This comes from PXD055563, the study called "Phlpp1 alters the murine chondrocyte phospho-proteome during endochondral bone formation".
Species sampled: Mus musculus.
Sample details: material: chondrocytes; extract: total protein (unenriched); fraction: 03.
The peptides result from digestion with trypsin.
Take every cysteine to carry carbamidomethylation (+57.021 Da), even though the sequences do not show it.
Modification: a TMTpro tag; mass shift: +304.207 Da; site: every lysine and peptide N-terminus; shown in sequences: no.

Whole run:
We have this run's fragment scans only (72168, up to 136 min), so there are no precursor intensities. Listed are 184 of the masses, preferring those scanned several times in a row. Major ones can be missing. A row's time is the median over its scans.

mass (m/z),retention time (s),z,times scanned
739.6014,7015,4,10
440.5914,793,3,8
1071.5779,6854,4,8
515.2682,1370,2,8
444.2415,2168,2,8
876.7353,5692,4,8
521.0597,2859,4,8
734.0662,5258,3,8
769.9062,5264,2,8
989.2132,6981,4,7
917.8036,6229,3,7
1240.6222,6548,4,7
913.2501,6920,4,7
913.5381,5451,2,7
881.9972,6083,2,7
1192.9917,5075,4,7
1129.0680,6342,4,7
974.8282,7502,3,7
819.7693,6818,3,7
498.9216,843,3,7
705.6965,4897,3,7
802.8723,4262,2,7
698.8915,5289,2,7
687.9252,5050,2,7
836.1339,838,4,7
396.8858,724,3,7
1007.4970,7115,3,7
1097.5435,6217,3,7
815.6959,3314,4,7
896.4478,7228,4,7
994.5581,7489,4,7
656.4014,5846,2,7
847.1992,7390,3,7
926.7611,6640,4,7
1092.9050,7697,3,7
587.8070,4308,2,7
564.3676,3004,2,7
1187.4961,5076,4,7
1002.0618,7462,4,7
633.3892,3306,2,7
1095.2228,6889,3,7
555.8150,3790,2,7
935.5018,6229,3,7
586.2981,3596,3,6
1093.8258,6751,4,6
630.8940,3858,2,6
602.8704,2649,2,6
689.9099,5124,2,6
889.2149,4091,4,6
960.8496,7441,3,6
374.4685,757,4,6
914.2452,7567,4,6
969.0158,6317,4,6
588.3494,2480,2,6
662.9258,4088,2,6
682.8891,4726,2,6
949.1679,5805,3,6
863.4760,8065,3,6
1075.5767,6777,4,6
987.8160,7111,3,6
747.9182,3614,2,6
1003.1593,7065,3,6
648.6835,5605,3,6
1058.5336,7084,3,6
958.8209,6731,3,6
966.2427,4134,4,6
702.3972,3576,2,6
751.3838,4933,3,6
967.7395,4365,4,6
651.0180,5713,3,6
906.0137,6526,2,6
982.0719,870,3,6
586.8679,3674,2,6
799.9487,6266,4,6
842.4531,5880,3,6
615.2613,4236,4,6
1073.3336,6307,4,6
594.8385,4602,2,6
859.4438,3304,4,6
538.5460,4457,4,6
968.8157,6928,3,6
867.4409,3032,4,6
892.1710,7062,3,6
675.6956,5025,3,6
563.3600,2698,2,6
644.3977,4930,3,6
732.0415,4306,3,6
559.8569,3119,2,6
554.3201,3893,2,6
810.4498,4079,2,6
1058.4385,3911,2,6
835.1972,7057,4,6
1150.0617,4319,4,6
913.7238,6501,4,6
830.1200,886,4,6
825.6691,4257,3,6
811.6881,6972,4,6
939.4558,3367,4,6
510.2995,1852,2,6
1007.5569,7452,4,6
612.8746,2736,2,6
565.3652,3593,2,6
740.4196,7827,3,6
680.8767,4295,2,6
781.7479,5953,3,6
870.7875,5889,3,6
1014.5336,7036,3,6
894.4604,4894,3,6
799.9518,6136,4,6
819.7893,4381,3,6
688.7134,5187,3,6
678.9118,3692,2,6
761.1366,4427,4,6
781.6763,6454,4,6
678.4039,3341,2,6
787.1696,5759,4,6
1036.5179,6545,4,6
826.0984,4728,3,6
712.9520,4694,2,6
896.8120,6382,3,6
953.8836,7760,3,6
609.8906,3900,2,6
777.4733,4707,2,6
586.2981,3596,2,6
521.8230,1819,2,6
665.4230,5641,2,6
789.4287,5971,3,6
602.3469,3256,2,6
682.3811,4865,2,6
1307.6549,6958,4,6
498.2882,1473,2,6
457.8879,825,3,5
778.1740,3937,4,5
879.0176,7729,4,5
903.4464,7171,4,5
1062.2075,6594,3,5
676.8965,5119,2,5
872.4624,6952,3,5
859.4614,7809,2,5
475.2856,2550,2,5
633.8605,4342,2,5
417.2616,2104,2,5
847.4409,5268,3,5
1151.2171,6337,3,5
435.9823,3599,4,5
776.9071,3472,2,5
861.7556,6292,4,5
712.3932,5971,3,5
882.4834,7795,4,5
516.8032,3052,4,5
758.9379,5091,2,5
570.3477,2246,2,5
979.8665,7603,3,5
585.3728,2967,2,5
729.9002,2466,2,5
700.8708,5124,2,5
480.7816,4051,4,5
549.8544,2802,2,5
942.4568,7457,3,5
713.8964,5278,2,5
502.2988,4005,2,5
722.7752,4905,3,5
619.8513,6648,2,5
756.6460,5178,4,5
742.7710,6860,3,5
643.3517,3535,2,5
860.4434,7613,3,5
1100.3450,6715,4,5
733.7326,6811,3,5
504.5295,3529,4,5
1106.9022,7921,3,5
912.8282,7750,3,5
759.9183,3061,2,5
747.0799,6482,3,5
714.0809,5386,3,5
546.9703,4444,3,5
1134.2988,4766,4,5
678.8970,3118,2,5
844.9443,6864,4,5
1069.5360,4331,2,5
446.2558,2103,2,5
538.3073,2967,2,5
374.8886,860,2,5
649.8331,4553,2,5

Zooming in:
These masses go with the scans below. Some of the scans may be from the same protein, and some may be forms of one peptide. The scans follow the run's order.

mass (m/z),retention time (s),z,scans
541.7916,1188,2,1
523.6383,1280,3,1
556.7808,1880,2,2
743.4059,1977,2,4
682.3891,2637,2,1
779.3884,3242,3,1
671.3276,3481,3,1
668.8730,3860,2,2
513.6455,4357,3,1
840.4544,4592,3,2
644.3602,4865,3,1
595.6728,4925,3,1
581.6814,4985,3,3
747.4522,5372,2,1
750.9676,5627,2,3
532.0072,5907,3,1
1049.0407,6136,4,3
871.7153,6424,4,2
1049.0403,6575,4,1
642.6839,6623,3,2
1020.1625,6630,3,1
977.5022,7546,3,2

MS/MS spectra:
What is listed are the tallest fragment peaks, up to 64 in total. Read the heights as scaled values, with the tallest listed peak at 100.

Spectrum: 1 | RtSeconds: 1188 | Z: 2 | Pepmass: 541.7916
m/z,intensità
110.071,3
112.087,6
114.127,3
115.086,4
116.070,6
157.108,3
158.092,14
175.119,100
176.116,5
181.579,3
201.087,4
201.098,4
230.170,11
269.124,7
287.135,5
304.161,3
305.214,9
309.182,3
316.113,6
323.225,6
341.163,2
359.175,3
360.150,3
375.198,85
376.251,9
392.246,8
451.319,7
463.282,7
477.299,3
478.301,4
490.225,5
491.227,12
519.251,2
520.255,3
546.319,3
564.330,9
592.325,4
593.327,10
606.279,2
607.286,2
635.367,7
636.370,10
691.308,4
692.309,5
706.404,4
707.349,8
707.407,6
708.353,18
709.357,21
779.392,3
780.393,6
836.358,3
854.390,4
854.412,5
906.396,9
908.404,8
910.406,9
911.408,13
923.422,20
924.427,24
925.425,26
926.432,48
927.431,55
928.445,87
Matched peaks: y1+ 175.119, y1-NH3+ 158.092, b3+ 564.330, intact tag 305.214, b1+ 376.251, b4+ 635.367, R-NH3 immonium 112.087, b5+ 706.404, y1-H2O+ 157.108, b2+ 477.299, b3-H2O+ 546.319, y3-NH3+ 360.150, y5+ 519.251, y6+ 606.279
Top hit: ATSAASDR
How sure: 99%
Another precursor seems to contribute: SAEDAER [z=2] - y2+ 304.161, y3+ 375.198, b2+ 463.282, y4+ 490.225, b3+ 592.325, b4+ 707.349

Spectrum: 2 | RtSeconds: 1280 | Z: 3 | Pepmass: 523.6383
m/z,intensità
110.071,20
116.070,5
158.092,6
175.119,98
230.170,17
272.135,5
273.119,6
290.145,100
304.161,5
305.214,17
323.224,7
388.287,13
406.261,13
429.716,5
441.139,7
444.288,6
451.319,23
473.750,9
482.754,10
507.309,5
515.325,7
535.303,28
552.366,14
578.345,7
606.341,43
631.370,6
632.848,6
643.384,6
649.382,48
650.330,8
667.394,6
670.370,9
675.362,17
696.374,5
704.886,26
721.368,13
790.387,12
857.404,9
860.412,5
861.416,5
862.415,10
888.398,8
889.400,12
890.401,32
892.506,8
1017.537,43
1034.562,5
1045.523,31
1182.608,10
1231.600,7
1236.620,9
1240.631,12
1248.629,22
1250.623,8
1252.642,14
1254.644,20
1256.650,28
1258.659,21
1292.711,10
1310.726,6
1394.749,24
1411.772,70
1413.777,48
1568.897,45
Matched peaks: y3-H2O+ 649.382, precursor+ 1568.897, b6+ 1017.537, intact tag 305.214, y2+ 552.366, b2-NH3+ 515.325, y3+ 667.394, b3-NH3+ 643.384
Top hit: RAQNQDKT
How sure: 35%

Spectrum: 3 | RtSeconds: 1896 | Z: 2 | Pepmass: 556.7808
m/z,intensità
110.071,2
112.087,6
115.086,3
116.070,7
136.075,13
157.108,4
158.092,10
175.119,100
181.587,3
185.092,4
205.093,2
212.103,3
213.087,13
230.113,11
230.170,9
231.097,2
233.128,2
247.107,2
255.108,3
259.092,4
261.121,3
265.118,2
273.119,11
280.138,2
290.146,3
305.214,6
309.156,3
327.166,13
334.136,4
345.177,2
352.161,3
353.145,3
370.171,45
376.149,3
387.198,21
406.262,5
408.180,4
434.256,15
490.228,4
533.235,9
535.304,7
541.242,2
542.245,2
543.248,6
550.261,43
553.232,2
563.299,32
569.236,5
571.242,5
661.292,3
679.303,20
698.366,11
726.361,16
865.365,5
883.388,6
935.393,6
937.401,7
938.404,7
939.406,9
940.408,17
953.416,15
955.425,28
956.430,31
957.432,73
Matched peaks: no ion series assigned
Top hit: no peptide assigned

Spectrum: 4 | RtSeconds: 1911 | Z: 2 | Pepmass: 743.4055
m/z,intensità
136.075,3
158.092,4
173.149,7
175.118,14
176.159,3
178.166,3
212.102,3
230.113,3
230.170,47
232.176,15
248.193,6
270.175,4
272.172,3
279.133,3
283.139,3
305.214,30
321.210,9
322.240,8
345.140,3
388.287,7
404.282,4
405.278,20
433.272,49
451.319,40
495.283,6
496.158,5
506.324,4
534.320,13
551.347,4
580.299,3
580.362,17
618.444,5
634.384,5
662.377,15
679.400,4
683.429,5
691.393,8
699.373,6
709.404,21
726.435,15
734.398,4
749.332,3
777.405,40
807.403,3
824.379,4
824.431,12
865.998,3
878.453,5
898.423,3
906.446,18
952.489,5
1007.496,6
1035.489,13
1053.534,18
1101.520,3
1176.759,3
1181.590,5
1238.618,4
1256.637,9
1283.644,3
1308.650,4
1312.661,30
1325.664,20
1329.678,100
Matched peaks: b1+ 433.272, b4+ 777.405, y1+ 451.319, intact tag 305.214, y3+ 709.404, a1+ 405.278, y6+ 1053.534, b5+ 906.446, y2+ 580.362, b3+ 662.377, b2+ 534.320, b6+ 1035.489, y4+ 824.431, y3-H2O+ 691.393, a6+ 1007.496, a3+ 634.384, a5+ 878.453, y5+ 952.489, a2+ 506.324, precursor-H2O++ 734.398, int. TQ 230.113, y4-NH3+ 807.403, int. TQ-H2O 212.102, int. TQD 345.140
Top hit: QTQDEEK
How sure: 99%

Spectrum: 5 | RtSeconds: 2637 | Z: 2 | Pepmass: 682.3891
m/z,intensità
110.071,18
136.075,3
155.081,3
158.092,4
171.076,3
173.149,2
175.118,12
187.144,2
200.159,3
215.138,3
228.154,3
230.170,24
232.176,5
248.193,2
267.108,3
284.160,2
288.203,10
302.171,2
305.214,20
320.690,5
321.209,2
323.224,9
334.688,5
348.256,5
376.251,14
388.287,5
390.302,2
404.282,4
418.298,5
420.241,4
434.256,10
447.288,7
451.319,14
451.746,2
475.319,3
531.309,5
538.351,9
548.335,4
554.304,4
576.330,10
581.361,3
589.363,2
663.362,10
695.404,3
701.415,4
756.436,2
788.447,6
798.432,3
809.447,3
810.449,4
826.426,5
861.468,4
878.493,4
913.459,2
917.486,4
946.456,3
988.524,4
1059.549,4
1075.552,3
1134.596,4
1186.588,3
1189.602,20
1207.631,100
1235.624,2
Matched peaks: intact tag 305.214, b1+ 376.251, y1+ 451.319, b3+ 576.330, b4+ 663.362, y2+ 538.351, b2+ 447.288, y4+ 788.447, a1+ 348.256, b5+ 826.426, y6+ 988.524, y3+ 701.415, y5+ 917.486, a3+ 548.335, a5+ 798.432, Y immonium 136.075, b6+ 913.459
Top hit: AAESYSK
How sure: 99%

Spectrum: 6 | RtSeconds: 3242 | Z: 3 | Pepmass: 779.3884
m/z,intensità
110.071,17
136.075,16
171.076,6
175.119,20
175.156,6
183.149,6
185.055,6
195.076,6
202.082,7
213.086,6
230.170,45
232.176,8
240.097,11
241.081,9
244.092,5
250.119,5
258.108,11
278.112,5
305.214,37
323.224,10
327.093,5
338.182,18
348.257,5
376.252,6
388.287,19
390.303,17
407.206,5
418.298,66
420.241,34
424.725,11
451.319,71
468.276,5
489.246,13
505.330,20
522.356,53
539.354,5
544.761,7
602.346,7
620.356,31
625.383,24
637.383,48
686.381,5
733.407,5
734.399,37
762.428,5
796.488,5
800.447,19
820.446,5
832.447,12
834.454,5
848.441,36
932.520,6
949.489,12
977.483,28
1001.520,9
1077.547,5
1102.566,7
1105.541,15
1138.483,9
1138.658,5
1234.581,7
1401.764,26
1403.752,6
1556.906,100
Matched peaks: y1+ 451.319, b1+ 418.298, y2+ 522.356, y3+ 637.383, b4+ 734.399, intact tag 305.214, b5+ 848.441, b3+ 620.356, b6+ 977.483, b2+ 505.330, y4+ 800.447, a1+ 390.303, Y immonium 136.075, b7+ 1105.541, a6+ 949.489, int. EQ-H2O 240.097, int. EQ 258.108, y6+ 1001.520, y7+ 1102.566, int. SN 202.082, b8+ 1234.581, b3-H2O+ 602.346, int. NY 278.112, int. NY-CO 250.119, a5+ 820.446, int. NE 244.092, a7+ 1077.547
Top hit: ISDNNEQETSNYDAK
How sure: 99%

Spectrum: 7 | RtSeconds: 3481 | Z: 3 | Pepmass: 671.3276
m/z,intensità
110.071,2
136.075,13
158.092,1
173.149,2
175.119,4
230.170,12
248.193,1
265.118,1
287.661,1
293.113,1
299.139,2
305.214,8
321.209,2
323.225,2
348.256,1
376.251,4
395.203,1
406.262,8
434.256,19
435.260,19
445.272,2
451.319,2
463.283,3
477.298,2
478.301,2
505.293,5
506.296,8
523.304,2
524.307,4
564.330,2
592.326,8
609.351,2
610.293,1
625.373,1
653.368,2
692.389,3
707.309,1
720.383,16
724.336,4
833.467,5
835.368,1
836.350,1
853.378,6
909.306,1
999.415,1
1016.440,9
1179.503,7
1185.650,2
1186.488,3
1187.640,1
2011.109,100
Matched peaks: b4+ 720.383, Y immonium 136.075, y8+ 1016.440, intact tag 305.214, b3+ 592.326, y9+ 1179.503, y7+ 853.378, b5+ 833.467, b1+ 376.251, y6+ 724.336, y1+ 175.119, b2+ 463.283, a4+ 692.389, b2-H2O+ 445.272, a3+ 564.330, y5+ 610.293, y6-NH3+ 707.309, a1+ 348.256, y7-NH3+ 836.350, y1-NH3+ 158.092, y7-H2O+ 835.368, y3+ 395.203, y8-NH3+ 999.415
Top hit: ASEQIYYENSQGYR
How sure: 99%

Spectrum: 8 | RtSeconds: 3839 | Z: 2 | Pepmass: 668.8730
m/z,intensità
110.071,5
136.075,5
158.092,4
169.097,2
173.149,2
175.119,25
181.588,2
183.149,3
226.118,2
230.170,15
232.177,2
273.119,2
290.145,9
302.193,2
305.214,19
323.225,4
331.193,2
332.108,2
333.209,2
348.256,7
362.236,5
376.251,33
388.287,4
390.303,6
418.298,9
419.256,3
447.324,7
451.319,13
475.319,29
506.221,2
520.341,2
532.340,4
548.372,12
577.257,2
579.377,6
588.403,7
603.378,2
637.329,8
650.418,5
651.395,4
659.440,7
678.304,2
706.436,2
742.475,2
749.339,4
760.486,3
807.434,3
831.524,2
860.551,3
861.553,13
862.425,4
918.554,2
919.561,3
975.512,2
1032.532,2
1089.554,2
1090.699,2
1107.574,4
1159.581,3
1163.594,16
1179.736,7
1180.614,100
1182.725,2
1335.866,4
Matched peaks: b2+ 475.319, y1+ 175.119, intact tag 305.214, y2+ 290.145, b4+ 659.440, a2+ 447.324, b3+ 588.403, b1+ 362.236, y1-NH3+ 158.092, y7+ 749.339, y8+ 862.425, b5+ 760.486, b7+ 13C 919.561, y2-NH3+ 273.119, b7+ 918.554, b5-H2O+ 742.475, b6+ 831.524, y4+ 506.221, y6+ 678.304, y5+ 577.257, int. SED 332.108, y9+ 975.512
Top hit: GLLATASEDR
How sure: 99%

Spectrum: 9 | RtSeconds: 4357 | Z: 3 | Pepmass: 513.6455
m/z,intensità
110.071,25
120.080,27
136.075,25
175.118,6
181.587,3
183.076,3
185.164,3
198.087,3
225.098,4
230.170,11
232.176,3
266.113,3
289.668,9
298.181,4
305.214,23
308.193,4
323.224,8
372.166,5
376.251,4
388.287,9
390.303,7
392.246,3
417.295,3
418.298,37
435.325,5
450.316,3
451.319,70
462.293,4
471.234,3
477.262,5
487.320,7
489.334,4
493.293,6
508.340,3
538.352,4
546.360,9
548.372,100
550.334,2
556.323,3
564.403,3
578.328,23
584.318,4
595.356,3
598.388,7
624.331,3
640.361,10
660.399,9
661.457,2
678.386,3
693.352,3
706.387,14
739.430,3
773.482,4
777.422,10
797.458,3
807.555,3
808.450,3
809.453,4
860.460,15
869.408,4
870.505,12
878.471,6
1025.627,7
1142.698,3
Matched peaks: no ion series assigned
Top hit: unidentified

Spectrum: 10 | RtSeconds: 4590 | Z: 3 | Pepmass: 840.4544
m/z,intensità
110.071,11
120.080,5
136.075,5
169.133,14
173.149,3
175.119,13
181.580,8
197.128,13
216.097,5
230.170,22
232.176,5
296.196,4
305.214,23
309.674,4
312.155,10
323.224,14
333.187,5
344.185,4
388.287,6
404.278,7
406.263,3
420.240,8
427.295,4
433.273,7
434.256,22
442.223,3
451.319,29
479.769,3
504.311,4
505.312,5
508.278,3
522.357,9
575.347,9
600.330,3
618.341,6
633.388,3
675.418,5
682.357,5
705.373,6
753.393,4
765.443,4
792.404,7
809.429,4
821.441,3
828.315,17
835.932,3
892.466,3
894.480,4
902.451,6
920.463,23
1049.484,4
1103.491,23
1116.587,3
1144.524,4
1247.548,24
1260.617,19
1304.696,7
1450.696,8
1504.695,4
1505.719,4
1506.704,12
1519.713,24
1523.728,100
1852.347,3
Matched peaks: y1+ 451.319, intact tag 305.214, b6+ 920.463, b1+ 434.256, int. PVD 312.155, y2+ 522.357, y9+ 1304.696, b5+ 792.404, b6-H2O+ 902.451, b4+ 705.373, b3+ 618.341, y4+ 765.443, int. PVV 296.196, y5+ 894.480, y3-NH3+ 633.388, a1+ 406.263, b8+ 1116.587, b3-H2O+ 600.330, a6+ 892.466
Top hit: EPSSSQPVVPVDVEDQAK
How sure: 99%

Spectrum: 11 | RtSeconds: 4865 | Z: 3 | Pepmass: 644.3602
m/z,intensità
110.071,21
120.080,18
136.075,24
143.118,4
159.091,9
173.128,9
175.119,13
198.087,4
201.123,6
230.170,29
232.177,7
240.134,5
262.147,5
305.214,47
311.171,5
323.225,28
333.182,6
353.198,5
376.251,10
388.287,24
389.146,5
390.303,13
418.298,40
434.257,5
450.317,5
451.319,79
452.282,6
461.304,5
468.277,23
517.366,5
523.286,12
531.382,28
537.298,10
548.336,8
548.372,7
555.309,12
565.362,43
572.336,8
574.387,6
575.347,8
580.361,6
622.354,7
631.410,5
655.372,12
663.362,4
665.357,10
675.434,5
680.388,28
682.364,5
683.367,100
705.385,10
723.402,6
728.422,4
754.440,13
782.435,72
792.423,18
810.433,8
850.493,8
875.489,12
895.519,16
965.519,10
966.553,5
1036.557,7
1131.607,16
Matched peaks: b3+ 683.367, y1+ 451.319, b4+ 782.435, intact tag 305.214, y2+ 565.362, y3+ 680.388, Y immonium 136.075, b1+ 468.277, b5+ 895.519, a4+ 754.440, a3+ 655.372, b2+ 555.309, y6+ 965.519, b2-H2O+ 537.298, b3-H2O+ 665.357, y5+ 850.493, y2-NH3+ 548.336, y7+ 1036.557, y11-H2O++ 723.402, b6+ 966.553, y3-NH3+ 663.362
Top hit: YSQVLAN[Deamidated]GLDNK
How sure: 99%

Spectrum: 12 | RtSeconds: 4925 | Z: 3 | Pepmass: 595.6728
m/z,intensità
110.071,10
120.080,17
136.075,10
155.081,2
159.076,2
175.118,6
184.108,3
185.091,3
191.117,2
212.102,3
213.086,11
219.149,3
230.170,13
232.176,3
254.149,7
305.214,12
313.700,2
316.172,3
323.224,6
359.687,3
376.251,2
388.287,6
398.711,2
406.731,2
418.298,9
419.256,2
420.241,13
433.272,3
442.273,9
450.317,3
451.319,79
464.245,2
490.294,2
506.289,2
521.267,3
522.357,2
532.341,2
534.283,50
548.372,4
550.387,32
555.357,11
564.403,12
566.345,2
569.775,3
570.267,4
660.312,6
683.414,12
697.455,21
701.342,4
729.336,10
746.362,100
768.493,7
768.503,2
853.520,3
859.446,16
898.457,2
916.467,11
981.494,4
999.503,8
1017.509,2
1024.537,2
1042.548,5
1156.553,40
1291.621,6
Matched peaks: b4+ 746.362, y1+ 451.319, b2+ 534.283, y2+ 550.387, y3+ 697.455, F immonium 120.080, b5+ 859.446, b1+ 420.241, intact tag 305.214, int. PD 213.086, b6+ 916.467, b4-NH3+ 729.336, b7-H2O+ 999.503, y4+ 768.493, int. NP 212.102, int. PD-CO 185.091, int. NP-CO 184.108, b7+ 1017.509, a2+ 506.289, b6-H2O+ 898.457, int. GT 159.076
Top hit: DNPDLGTAFVK
How sure: 99%

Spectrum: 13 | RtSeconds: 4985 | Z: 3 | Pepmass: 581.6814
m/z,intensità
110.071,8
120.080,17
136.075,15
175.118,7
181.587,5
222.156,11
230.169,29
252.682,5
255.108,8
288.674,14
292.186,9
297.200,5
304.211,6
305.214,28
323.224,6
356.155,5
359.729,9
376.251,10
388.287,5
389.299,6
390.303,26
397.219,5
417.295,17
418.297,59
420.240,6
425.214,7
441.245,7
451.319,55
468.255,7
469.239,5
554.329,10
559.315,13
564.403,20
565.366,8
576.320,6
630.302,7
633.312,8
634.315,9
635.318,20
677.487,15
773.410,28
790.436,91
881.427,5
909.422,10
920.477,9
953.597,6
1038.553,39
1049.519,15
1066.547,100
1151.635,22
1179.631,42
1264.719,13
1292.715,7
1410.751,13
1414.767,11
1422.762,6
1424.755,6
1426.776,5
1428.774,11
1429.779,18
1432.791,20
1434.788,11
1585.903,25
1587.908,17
Matched peaks: b6+ 1066.547, b4+ 790.436, y1+ 451.319, b7+ 1179.631, a6+ 1038.553, b4-NH3+ 773.410, intact tag 305.214, a7+ 1151.635, y2+ 564.403, F immonium 120.080, y3+ 677.487, b6-NH3+ 1049.519, b2++ 288.674, y8-H2O+ 1264.719, b2-NH3+ 559.315, b5-NH3+ 920.477, b8+ 1292.715, y5+ 953.597
Top hit: RDVDFELIK
How sure: 99%

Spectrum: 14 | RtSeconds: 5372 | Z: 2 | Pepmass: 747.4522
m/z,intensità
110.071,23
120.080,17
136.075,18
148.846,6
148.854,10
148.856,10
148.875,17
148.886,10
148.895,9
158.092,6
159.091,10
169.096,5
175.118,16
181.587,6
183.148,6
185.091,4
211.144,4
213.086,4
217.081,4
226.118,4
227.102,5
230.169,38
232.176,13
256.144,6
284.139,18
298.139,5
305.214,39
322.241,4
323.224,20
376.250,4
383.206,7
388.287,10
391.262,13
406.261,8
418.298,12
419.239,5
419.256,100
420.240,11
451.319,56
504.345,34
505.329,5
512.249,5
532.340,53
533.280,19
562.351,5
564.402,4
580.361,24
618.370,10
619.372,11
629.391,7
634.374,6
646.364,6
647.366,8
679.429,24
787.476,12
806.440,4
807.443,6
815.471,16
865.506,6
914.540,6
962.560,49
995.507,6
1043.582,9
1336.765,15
Matched peaks: b1+ 419.256, y1+ 451.319, b2+ 532.340, y5+ 962.560, intact tag 305.214, a2+ 504.345, y2+ 580.361, y3+ 679.429, int. PW 284.139, b4+ 815.471, a1+ 391.262, a4+ 787.476, W immonium 159.091, b6+ 1043.582, int. PWV 383.206, b3+ 629.391, b5+ 914.540, y4+ 865.506, int. LP-CO 183.148, int. PW-CO 256.144, y2-H2O+ 562.351, int. PWVE 512.249, int. LP 211.144
Top hit: NLPWVEK
How sure: 99%

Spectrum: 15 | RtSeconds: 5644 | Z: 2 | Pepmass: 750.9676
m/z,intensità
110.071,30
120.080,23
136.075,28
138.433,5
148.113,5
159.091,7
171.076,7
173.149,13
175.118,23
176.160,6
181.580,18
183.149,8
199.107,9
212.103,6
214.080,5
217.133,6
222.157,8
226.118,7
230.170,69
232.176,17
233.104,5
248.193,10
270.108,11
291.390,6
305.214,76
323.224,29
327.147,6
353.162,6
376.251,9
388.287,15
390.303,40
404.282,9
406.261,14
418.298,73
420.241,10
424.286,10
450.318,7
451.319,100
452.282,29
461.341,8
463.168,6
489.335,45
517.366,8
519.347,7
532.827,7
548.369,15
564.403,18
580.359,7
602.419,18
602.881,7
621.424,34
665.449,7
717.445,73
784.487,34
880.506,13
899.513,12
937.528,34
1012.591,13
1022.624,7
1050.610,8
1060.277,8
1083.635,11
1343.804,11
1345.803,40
Matched peaks: y1+ 451.319, intact tag 305.214, b4+ 717.445, b1+ 418.298, b2+ 489.335, a1+ 390.303, y3+ 621.424, y4+ 784.487, b6+ 937.528, Y immonium 136.075, y2+ 564.403, b3+ 602.419, b5+ 880.506, y6+ 1012.591, y5+ 899.513, y7+ 1083.635, a2+ 461.341, b7+ 1050.610, a7+ 1022.624
Top hit: LALDYGIK
How sure: 50%
Alternatives: LAIDYGIK, 50%
The I/L forms fit the peaks equally well.

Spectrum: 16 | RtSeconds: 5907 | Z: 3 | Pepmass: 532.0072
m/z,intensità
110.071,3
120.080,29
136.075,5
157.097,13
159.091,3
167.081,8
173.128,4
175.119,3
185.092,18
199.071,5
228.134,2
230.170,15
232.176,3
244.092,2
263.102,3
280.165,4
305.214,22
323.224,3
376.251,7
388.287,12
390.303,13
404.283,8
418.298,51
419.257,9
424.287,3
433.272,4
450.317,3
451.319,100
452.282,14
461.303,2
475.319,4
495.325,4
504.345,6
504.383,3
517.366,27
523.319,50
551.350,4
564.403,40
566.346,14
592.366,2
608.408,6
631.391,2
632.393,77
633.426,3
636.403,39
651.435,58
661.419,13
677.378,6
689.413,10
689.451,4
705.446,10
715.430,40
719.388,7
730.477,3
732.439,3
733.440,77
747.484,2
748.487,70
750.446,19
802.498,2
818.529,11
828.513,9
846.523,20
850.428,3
Matched peaks: y1+ 451.319, b3+ 632.393, b4+ 733.440, y4+ 748.487, y3+ 651.435, b1+ 418.298, y2+ 564.403, b4-H2O+ 715.430, b2+ 517.366, intact tag 305.214, b5+ 846.523, int. PS 185.092, a1+ 390.303, int. PS-CO 157.097, a5+ 818.529, a4+ 705.446, b5-H2O+ 828.513, int. PS-H2O 167.081, y4-H2O+ 730.477, y3-H2O+ 633.426
Top hit: LVDTLPSIK
How sure: 99%

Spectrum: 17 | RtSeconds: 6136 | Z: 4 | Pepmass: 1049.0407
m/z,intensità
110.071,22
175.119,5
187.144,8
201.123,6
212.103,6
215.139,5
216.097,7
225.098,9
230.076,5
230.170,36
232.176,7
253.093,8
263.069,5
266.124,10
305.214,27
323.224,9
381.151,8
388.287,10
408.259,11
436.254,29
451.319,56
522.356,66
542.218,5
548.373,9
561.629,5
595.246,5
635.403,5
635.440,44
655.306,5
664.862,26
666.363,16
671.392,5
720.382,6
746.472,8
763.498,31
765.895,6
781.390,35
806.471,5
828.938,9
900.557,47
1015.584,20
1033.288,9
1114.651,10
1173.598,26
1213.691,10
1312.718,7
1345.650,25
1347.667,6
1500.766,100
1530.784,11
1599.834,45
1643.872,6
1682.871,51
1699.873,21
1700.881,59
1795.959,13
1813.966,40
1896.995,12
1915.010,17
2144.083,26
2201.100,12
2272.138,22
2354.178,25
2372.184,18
Matched peaks: b8+ 1500.766, y2+ 522.356, b10+ 1700.881, y1+ 451.319, b10-H2O+ 1682.871, y5+ 900.557, b9+ 1599.834, y3+ 635.440, b11+ 1813.966, b4+ 781.390, y4+ 763.498, b1+ 436.254, intact tag 305.214, b14+ 2144.083, b6++ 664.862, H immonium 110.071, b16+ 2272.138, y6+ 1015.584, b12+ 1915.010, b3+ 666.363, b11-H2O+ 1795.959, b12-H2O+ 1896.995, b15+ 2201.100, y11-CH4SO+ 1530.784, a1+ 408.259, y7+ 1114.651, b5+ 1213.691, int. HQ 266.124, int. DH-CO 225.098, int. DH 253.093, int. DHQ 381.151, int. TI-CO 187.144, y4-NH3+ 746.472, y9-CH4SO+ 1312.718, int. TN 216.097, y12-CH4SO+ 1643.872, int. DKDG 720.382, int. VT 201.123, int. ND 230.076, int. TI 215.139, int. M[Oxidation]D 263.069
Top hit: MMVDKDGDVTITNDGATILSMM[Oxidation]DVDHQIAK
How sure: 50%
Alternatives: MMVDKDGDVTITNDGATILSM[Oxidation]MDVDHQIAK, 45%
The peaks do not settle the modification site.

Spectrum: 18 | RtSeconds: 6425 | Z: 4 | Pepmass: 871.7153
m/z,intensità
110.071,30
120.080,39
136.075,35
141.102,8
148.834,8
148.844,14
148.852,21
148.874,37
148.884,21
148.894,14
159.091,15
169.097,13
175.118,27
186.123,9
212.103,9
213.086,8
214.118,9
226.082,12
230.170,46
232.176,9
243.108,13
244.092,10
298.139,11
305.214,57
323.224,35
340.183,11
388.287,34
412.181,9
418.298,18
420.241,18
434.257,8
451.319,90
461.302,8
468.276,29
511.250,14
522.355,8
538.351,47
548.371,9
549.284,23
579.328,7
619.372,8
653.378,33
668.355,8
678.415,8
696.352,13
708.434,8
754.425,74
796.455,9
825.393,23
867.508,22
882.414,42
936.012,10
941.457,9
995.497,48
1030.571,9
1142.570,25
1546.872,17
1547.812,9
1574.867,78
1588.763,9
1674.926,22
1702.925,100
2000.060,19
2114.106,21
Matched peaks: no ion series assigned
Top hit: no confident match

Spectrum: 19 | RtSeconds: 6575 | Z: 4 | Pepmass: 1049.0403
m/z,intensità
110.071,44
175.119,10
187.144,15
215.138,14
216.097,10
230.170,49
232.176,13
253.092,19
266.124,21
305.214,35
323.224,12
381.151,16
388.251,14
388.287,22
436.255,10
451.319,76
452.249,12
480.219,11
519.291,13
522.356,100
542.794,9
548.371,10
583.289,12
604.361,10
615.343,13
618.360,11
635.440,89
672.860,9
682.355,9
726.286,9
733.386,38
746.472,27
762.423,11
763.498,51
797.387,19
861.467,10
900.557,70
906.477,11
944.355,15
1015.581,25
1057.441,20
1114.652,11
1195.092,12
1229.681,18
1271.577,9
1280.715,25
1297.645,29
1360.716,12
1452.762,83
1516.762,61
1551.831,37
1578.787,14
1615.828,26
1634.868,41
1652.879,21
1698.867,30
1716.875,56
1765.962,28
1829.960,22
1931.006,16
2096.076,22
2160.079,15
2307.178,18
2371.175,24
Matched peaks: y2+ 522.356, y3+ 635.440, b8-CH4SO+ 1452.762, y1+ 451.319, y5+ 900.557, b8+ 1516.762, b10+ 1716.875, y4+ 763.498, H immonium 110.071, b4-CH4SO+ 733.386, b9-CH4SO+ 1551.831, intact tag 305.214, y26++ 1698.867, b11-CH4SO+ 1765.962, y4-NH3+ 746.472, b9+ 1615.828, b6-CH4SO+ 1280.715, y6+ 1015.581, b17-H2O+ 2371.175, b14-CH4SO+ 2096.076, b11+ 1829.960, int. HQ 266.124, b10-CH4SO+ 1652.879, int. DH 253.092, b4+ 797.387, b5+ 1229.681, b12+ 1931.006, int. DHQ 381.151, int. TI-CO 187.144, b14+ 2160.079, int. TI 215.138, y11+ 1578.787, b5++ 615.343, b2-CH4SO+ 519.291, y9+ 1360.716, b17++ 1195.092, b2+ 583.289, b3-CH4SO+ 618.360, y7+ 1114.652, int. VDHQ 480.219, b11-H2O++ 906.477, int. TN 216.097, b1+ 436.255, b6++ 672.860, b3+ 682.355
Top hit: MM[Oxidation]VDKDGDVTITNDGATILSMMDVDHQIAK
How sure: 85%
Alternatives: M[Oxidation]MVDKDGDVTITNDGATILSMMDVDHQIAK, 10%
The peaks do not settle the modification site.

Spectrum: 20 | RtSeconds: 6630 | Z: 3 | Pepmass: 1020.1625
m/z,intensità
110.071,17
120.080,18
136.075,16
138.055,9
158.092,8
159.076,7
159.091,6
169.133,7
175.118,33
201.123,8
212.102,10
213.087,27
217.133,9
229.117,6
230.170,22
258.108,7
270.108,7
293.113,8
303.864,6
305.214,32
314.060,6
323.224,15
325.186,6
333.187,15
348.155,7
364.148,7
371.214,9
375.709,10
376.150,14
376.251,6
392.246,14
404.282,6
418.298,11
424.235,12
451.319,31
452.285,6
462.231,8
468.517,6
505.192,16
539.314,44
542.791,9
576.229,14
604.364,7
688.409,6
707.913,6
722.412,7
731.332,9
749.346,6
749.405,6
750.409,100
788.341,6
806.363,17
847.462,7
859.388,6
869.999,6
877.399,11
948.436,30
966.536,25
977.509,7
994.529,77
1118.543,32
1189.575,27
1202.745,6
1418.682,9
Matched peaks: b4+ 750.409, b6+ 994.529, b2+ 539.314, y1+ 175.118, y12+ 1118.543, intact tag 305.214, y10+ 948.436, int. PD 213.087, y13+ 1189.575, a6+ 966.536, F immonium 120.080, y8+ 806.363, Y immonium 136.075, int. PDYE 505.192, y3+ 333.187, int. PDYEA 576.229, int. PDY 376.150, b1+ 392.246, y9+ 877.399, int. PN 212.102, y16+ 1418.682, y7-H2O+ 731.332, y4+ 462.231, y1-NH3+ 158.092, int. YE 293.113, b5+ 847.462, int. AS 159.076, b6-NH3+ 977.509, int. YEA 364.148, a4+ 722.412, y7+ 749.346, y9-H2O+ 859.388
Top hit: SFPNPFPDYEAAASAAGLAAGSAEETGR
How sure: 99%

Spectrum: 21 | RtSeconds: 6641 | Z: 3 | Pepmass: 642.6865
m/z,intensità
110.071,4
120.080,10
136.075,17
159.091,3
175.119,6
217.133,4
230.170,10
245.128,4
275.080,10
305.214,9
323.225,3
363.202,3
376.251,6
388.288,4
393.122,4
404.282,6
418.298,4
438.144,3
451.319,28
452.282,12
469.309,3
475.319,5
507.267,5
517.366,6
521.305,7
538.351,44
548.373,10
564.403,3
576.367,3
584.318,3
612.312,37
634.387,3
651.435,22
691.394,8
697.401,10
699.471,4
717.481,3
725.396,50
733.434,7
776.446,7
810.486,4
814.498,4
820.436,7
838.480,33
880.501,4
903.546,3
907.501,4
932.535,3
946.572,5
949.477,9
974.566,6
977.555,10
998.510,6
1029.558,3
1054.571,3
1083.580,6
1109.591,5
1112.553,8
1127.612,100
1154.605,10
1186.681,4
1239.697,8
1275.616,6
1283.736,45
Matched peaks: b3+ 725.396, y2+ 538.351, b2+ 612.312, b4+ 838.480, y1+ 451.319, y3+ 651.435, Y immonium 136.075, b1+ 452.282, F immonium 120.080, int. CN 275.080, a3+ 697.401, intact tag 305.214, b6+ 1112.553, b7+ 1275.616, b5+ 998.510, a4+ 810.486, y4+ 814.498, int. CNY 438.144, a2+ 584.318
Top hit: FCLICNYLSK
How sure: 99%
Another precursor seems to contribute: AVTDEEPFLIFANR [z=3] - y1+ 175.119, b2+ 475.319, y4+ 507.267, b3+ 576.367, b4+ 691.394, y6+ 733.434, b5+ 820.436, y7+ 880.501, b6+ 949.477, y8+ 977.555

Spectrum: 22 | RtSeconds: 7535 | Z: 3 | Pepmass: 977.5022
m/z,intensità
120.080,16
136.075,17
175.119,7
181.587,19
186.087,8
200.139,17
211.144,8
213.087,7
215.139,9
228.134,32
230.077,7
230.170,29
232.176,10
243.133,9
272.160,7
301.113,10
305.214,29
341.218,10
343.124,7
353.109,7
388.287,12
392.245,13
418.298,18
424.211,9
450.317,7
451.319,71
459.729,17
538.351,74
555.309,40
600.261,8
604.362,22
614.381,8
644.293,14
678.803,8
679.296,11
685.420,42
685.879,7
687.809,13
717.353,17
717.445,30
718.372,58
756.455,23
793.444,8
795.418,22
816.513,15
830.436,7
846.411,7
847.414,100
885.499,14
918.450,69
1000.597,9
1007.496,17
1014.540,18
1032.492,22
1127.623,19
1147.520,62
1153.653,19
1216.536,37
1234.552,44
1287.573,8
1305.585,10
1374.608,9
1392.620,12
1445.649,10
Matched peaks: b4+ 847.414, y2+ 538.351, y1+ 451.319, b5+ 918.450, b7+ 1147.520, b3+ 718.372, b8+ 1234.552, y3+ 685.420, b2+ 555.309, b8-H2O+ 1216.536, int. IN 228.134, intact tag 305.214, y4+ 756.455, b6+ 1032.492, y7+ 1127.623, y6+ 1014.540, Y immonium 136.075, int. IN-CO 200.139, F immonium 120.080, y5+ 885.499, b1+ 392.245, b10+ 1392.620, int. INI 341.218, int. AND 301.113, b9+ 1305.585, b11-H2O+ 1445.649, int. IE-CO 215.139, b10-H2O+ 1374.608, int. IE 243.133, b9-H2O+ 1287.573, int. AN 186.087, int. ND 230.077, int. SAI 272.160
Top hit: SYYEANDSASAINIIEEAFSK
How sure: 99%

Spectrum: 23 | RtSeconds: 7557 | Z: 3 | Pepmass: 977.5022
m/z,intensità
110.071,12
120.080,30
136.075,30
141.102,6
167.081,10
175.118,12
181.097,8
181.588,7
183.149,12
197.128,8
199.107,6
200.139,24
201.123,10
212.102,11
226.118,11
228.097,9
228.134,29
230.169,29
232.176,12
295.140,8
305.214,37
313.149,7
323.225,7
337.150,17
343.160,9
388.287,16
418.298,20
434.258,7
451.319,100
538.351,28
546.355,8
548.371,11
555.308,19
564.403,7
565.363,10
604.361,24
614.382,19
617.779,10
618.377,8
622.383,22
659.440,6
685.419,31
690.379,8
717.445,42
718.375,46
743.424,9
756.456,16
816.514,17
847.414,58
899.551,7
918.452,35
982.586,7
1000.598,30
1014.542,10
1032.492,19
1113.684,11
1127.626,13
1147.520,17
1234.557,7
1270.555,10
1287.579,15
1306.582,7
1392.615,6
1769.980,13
The same precursor as scan 22 and at about the same time. The peaks in common include that scan's b8+, b10+, y1+, y2+, y3+, y4+, y6+ and y7+.
Matched peaks: y1+ 451.319, b4+ 847.414, b3+ 718.375, intact tag 305.214, b5+ 918.452, y3+ 685.419, Y immonium 136.075, F immonium 120.080, int. IN 228.134, y2+ 538.351, int. IN-CO 200.139, b2+ 555.308, b6+ 1032.492, b7+ 1147.520, y4+ 756.456, b9-H2O+ 1287.579, y7+ 1127.626, y6+ 1014.542, a3+ 690.379, b8+ 1234.557, b10+ 1392.615
Top hit: SYYEANDSASAINIIEEAFSK
How sure: 99%
Another precursor seems to contribute: LGEIVTTIPTIGFNVETVEYK [z=3] - b3+ 604.361, y2+ 614.382, b4+ 717.445, y3+ 743.424, b5+ 816.514

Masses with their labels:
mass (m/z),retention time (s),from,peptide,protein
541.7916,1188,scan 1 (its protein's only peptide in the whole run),ATSAASDR,Arl14ep (rests on one peptide)
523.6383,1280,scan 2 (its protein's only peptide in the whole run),RAQNQDKT (only a guess),"Atpaf1, if the peptide is right (rests on one peptide)"
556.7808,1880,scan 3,unassigned,-
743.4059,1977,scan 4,QTQDEEK,Asap1
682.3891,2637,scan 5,AAESYSK,Gtf3c3
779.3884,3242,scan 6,ISDNNEQETSNYDAK,Gtf3c3
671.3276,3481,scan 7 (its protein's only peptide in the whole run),ASEQIYYENSQGYR,Antxr1 (rests on one peptide)
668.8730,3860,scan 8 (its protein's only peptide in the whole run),GLLATASEDR,Wdr6 (rests on one peptide)
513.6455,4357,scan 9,unassigned,-
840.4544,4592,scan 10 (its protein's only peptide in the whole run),EPSSSQPVVPVDVEDQAK,Pbxip1 (rests on one peptide)
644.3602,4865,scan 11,YSQVLAN[Deamidated]GLDNK,Rps18
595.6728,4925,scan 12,DNPDLGTAFVK,Asap1
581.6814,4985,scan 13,RDVDFELIK,Cct5
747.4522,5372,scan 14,NLPWVEK,Rfc5
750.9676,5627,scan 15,LALDYGIK (I or L uncertain),Rab8a (or a close relative)
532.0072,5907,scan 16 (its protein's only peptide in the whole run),LVDTLPSIK,Ca5b (rests on one peptide)
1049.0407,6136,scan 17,MMVDKDGDVTITNDGATILSMM[Oxidation]DVDHQIAK (site uncertain),Cct5
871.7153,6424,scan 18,unassigned,-
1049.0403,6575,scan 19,MM[Oxidation]VDKDGDVTITNDGATILSMMDVDHQIAK (site uncertain),Cct5
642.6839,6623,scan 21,FCLICNYLSK,Rfc5
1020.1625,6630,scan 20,SFPNPFPDYEAAASAAGLAAGSAEETGR,Lancl2
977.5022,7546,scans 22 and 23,SYYEANDSASAINIIEEAFSK,Gtf3c3

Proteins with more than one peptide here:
- Scans 4 and 12: 2 peptides of Arf-GAP with SH3 domain, ANK repeat and PH domain-containing protein 1 (Asap1, Q9QWY8). These scans cover residues 110-120 and 277-283 of its 1147 residues.
- Scans 5, 6, 22 and 23: 3 peptides of General transcription factor IIIC, polypeptide 3 (Gtf3c3, Q3TMP1). These scans cover residues 295-315, 471-477 and 592-606 of its 882 residues.
- Scans 13, 17 and 19: 2 peptides of T-complex protein 1 subunit epsilon (Cct5, P80316). These scans cover residues 60-89 and 202-210 of its 541 residues.
- Scans 14 and 21: 2 peptides of Replication factor C subunit 5 (Rfc5, Q9D0F6). These scans cover residues 18-24 and 150-159 of its 339 residues.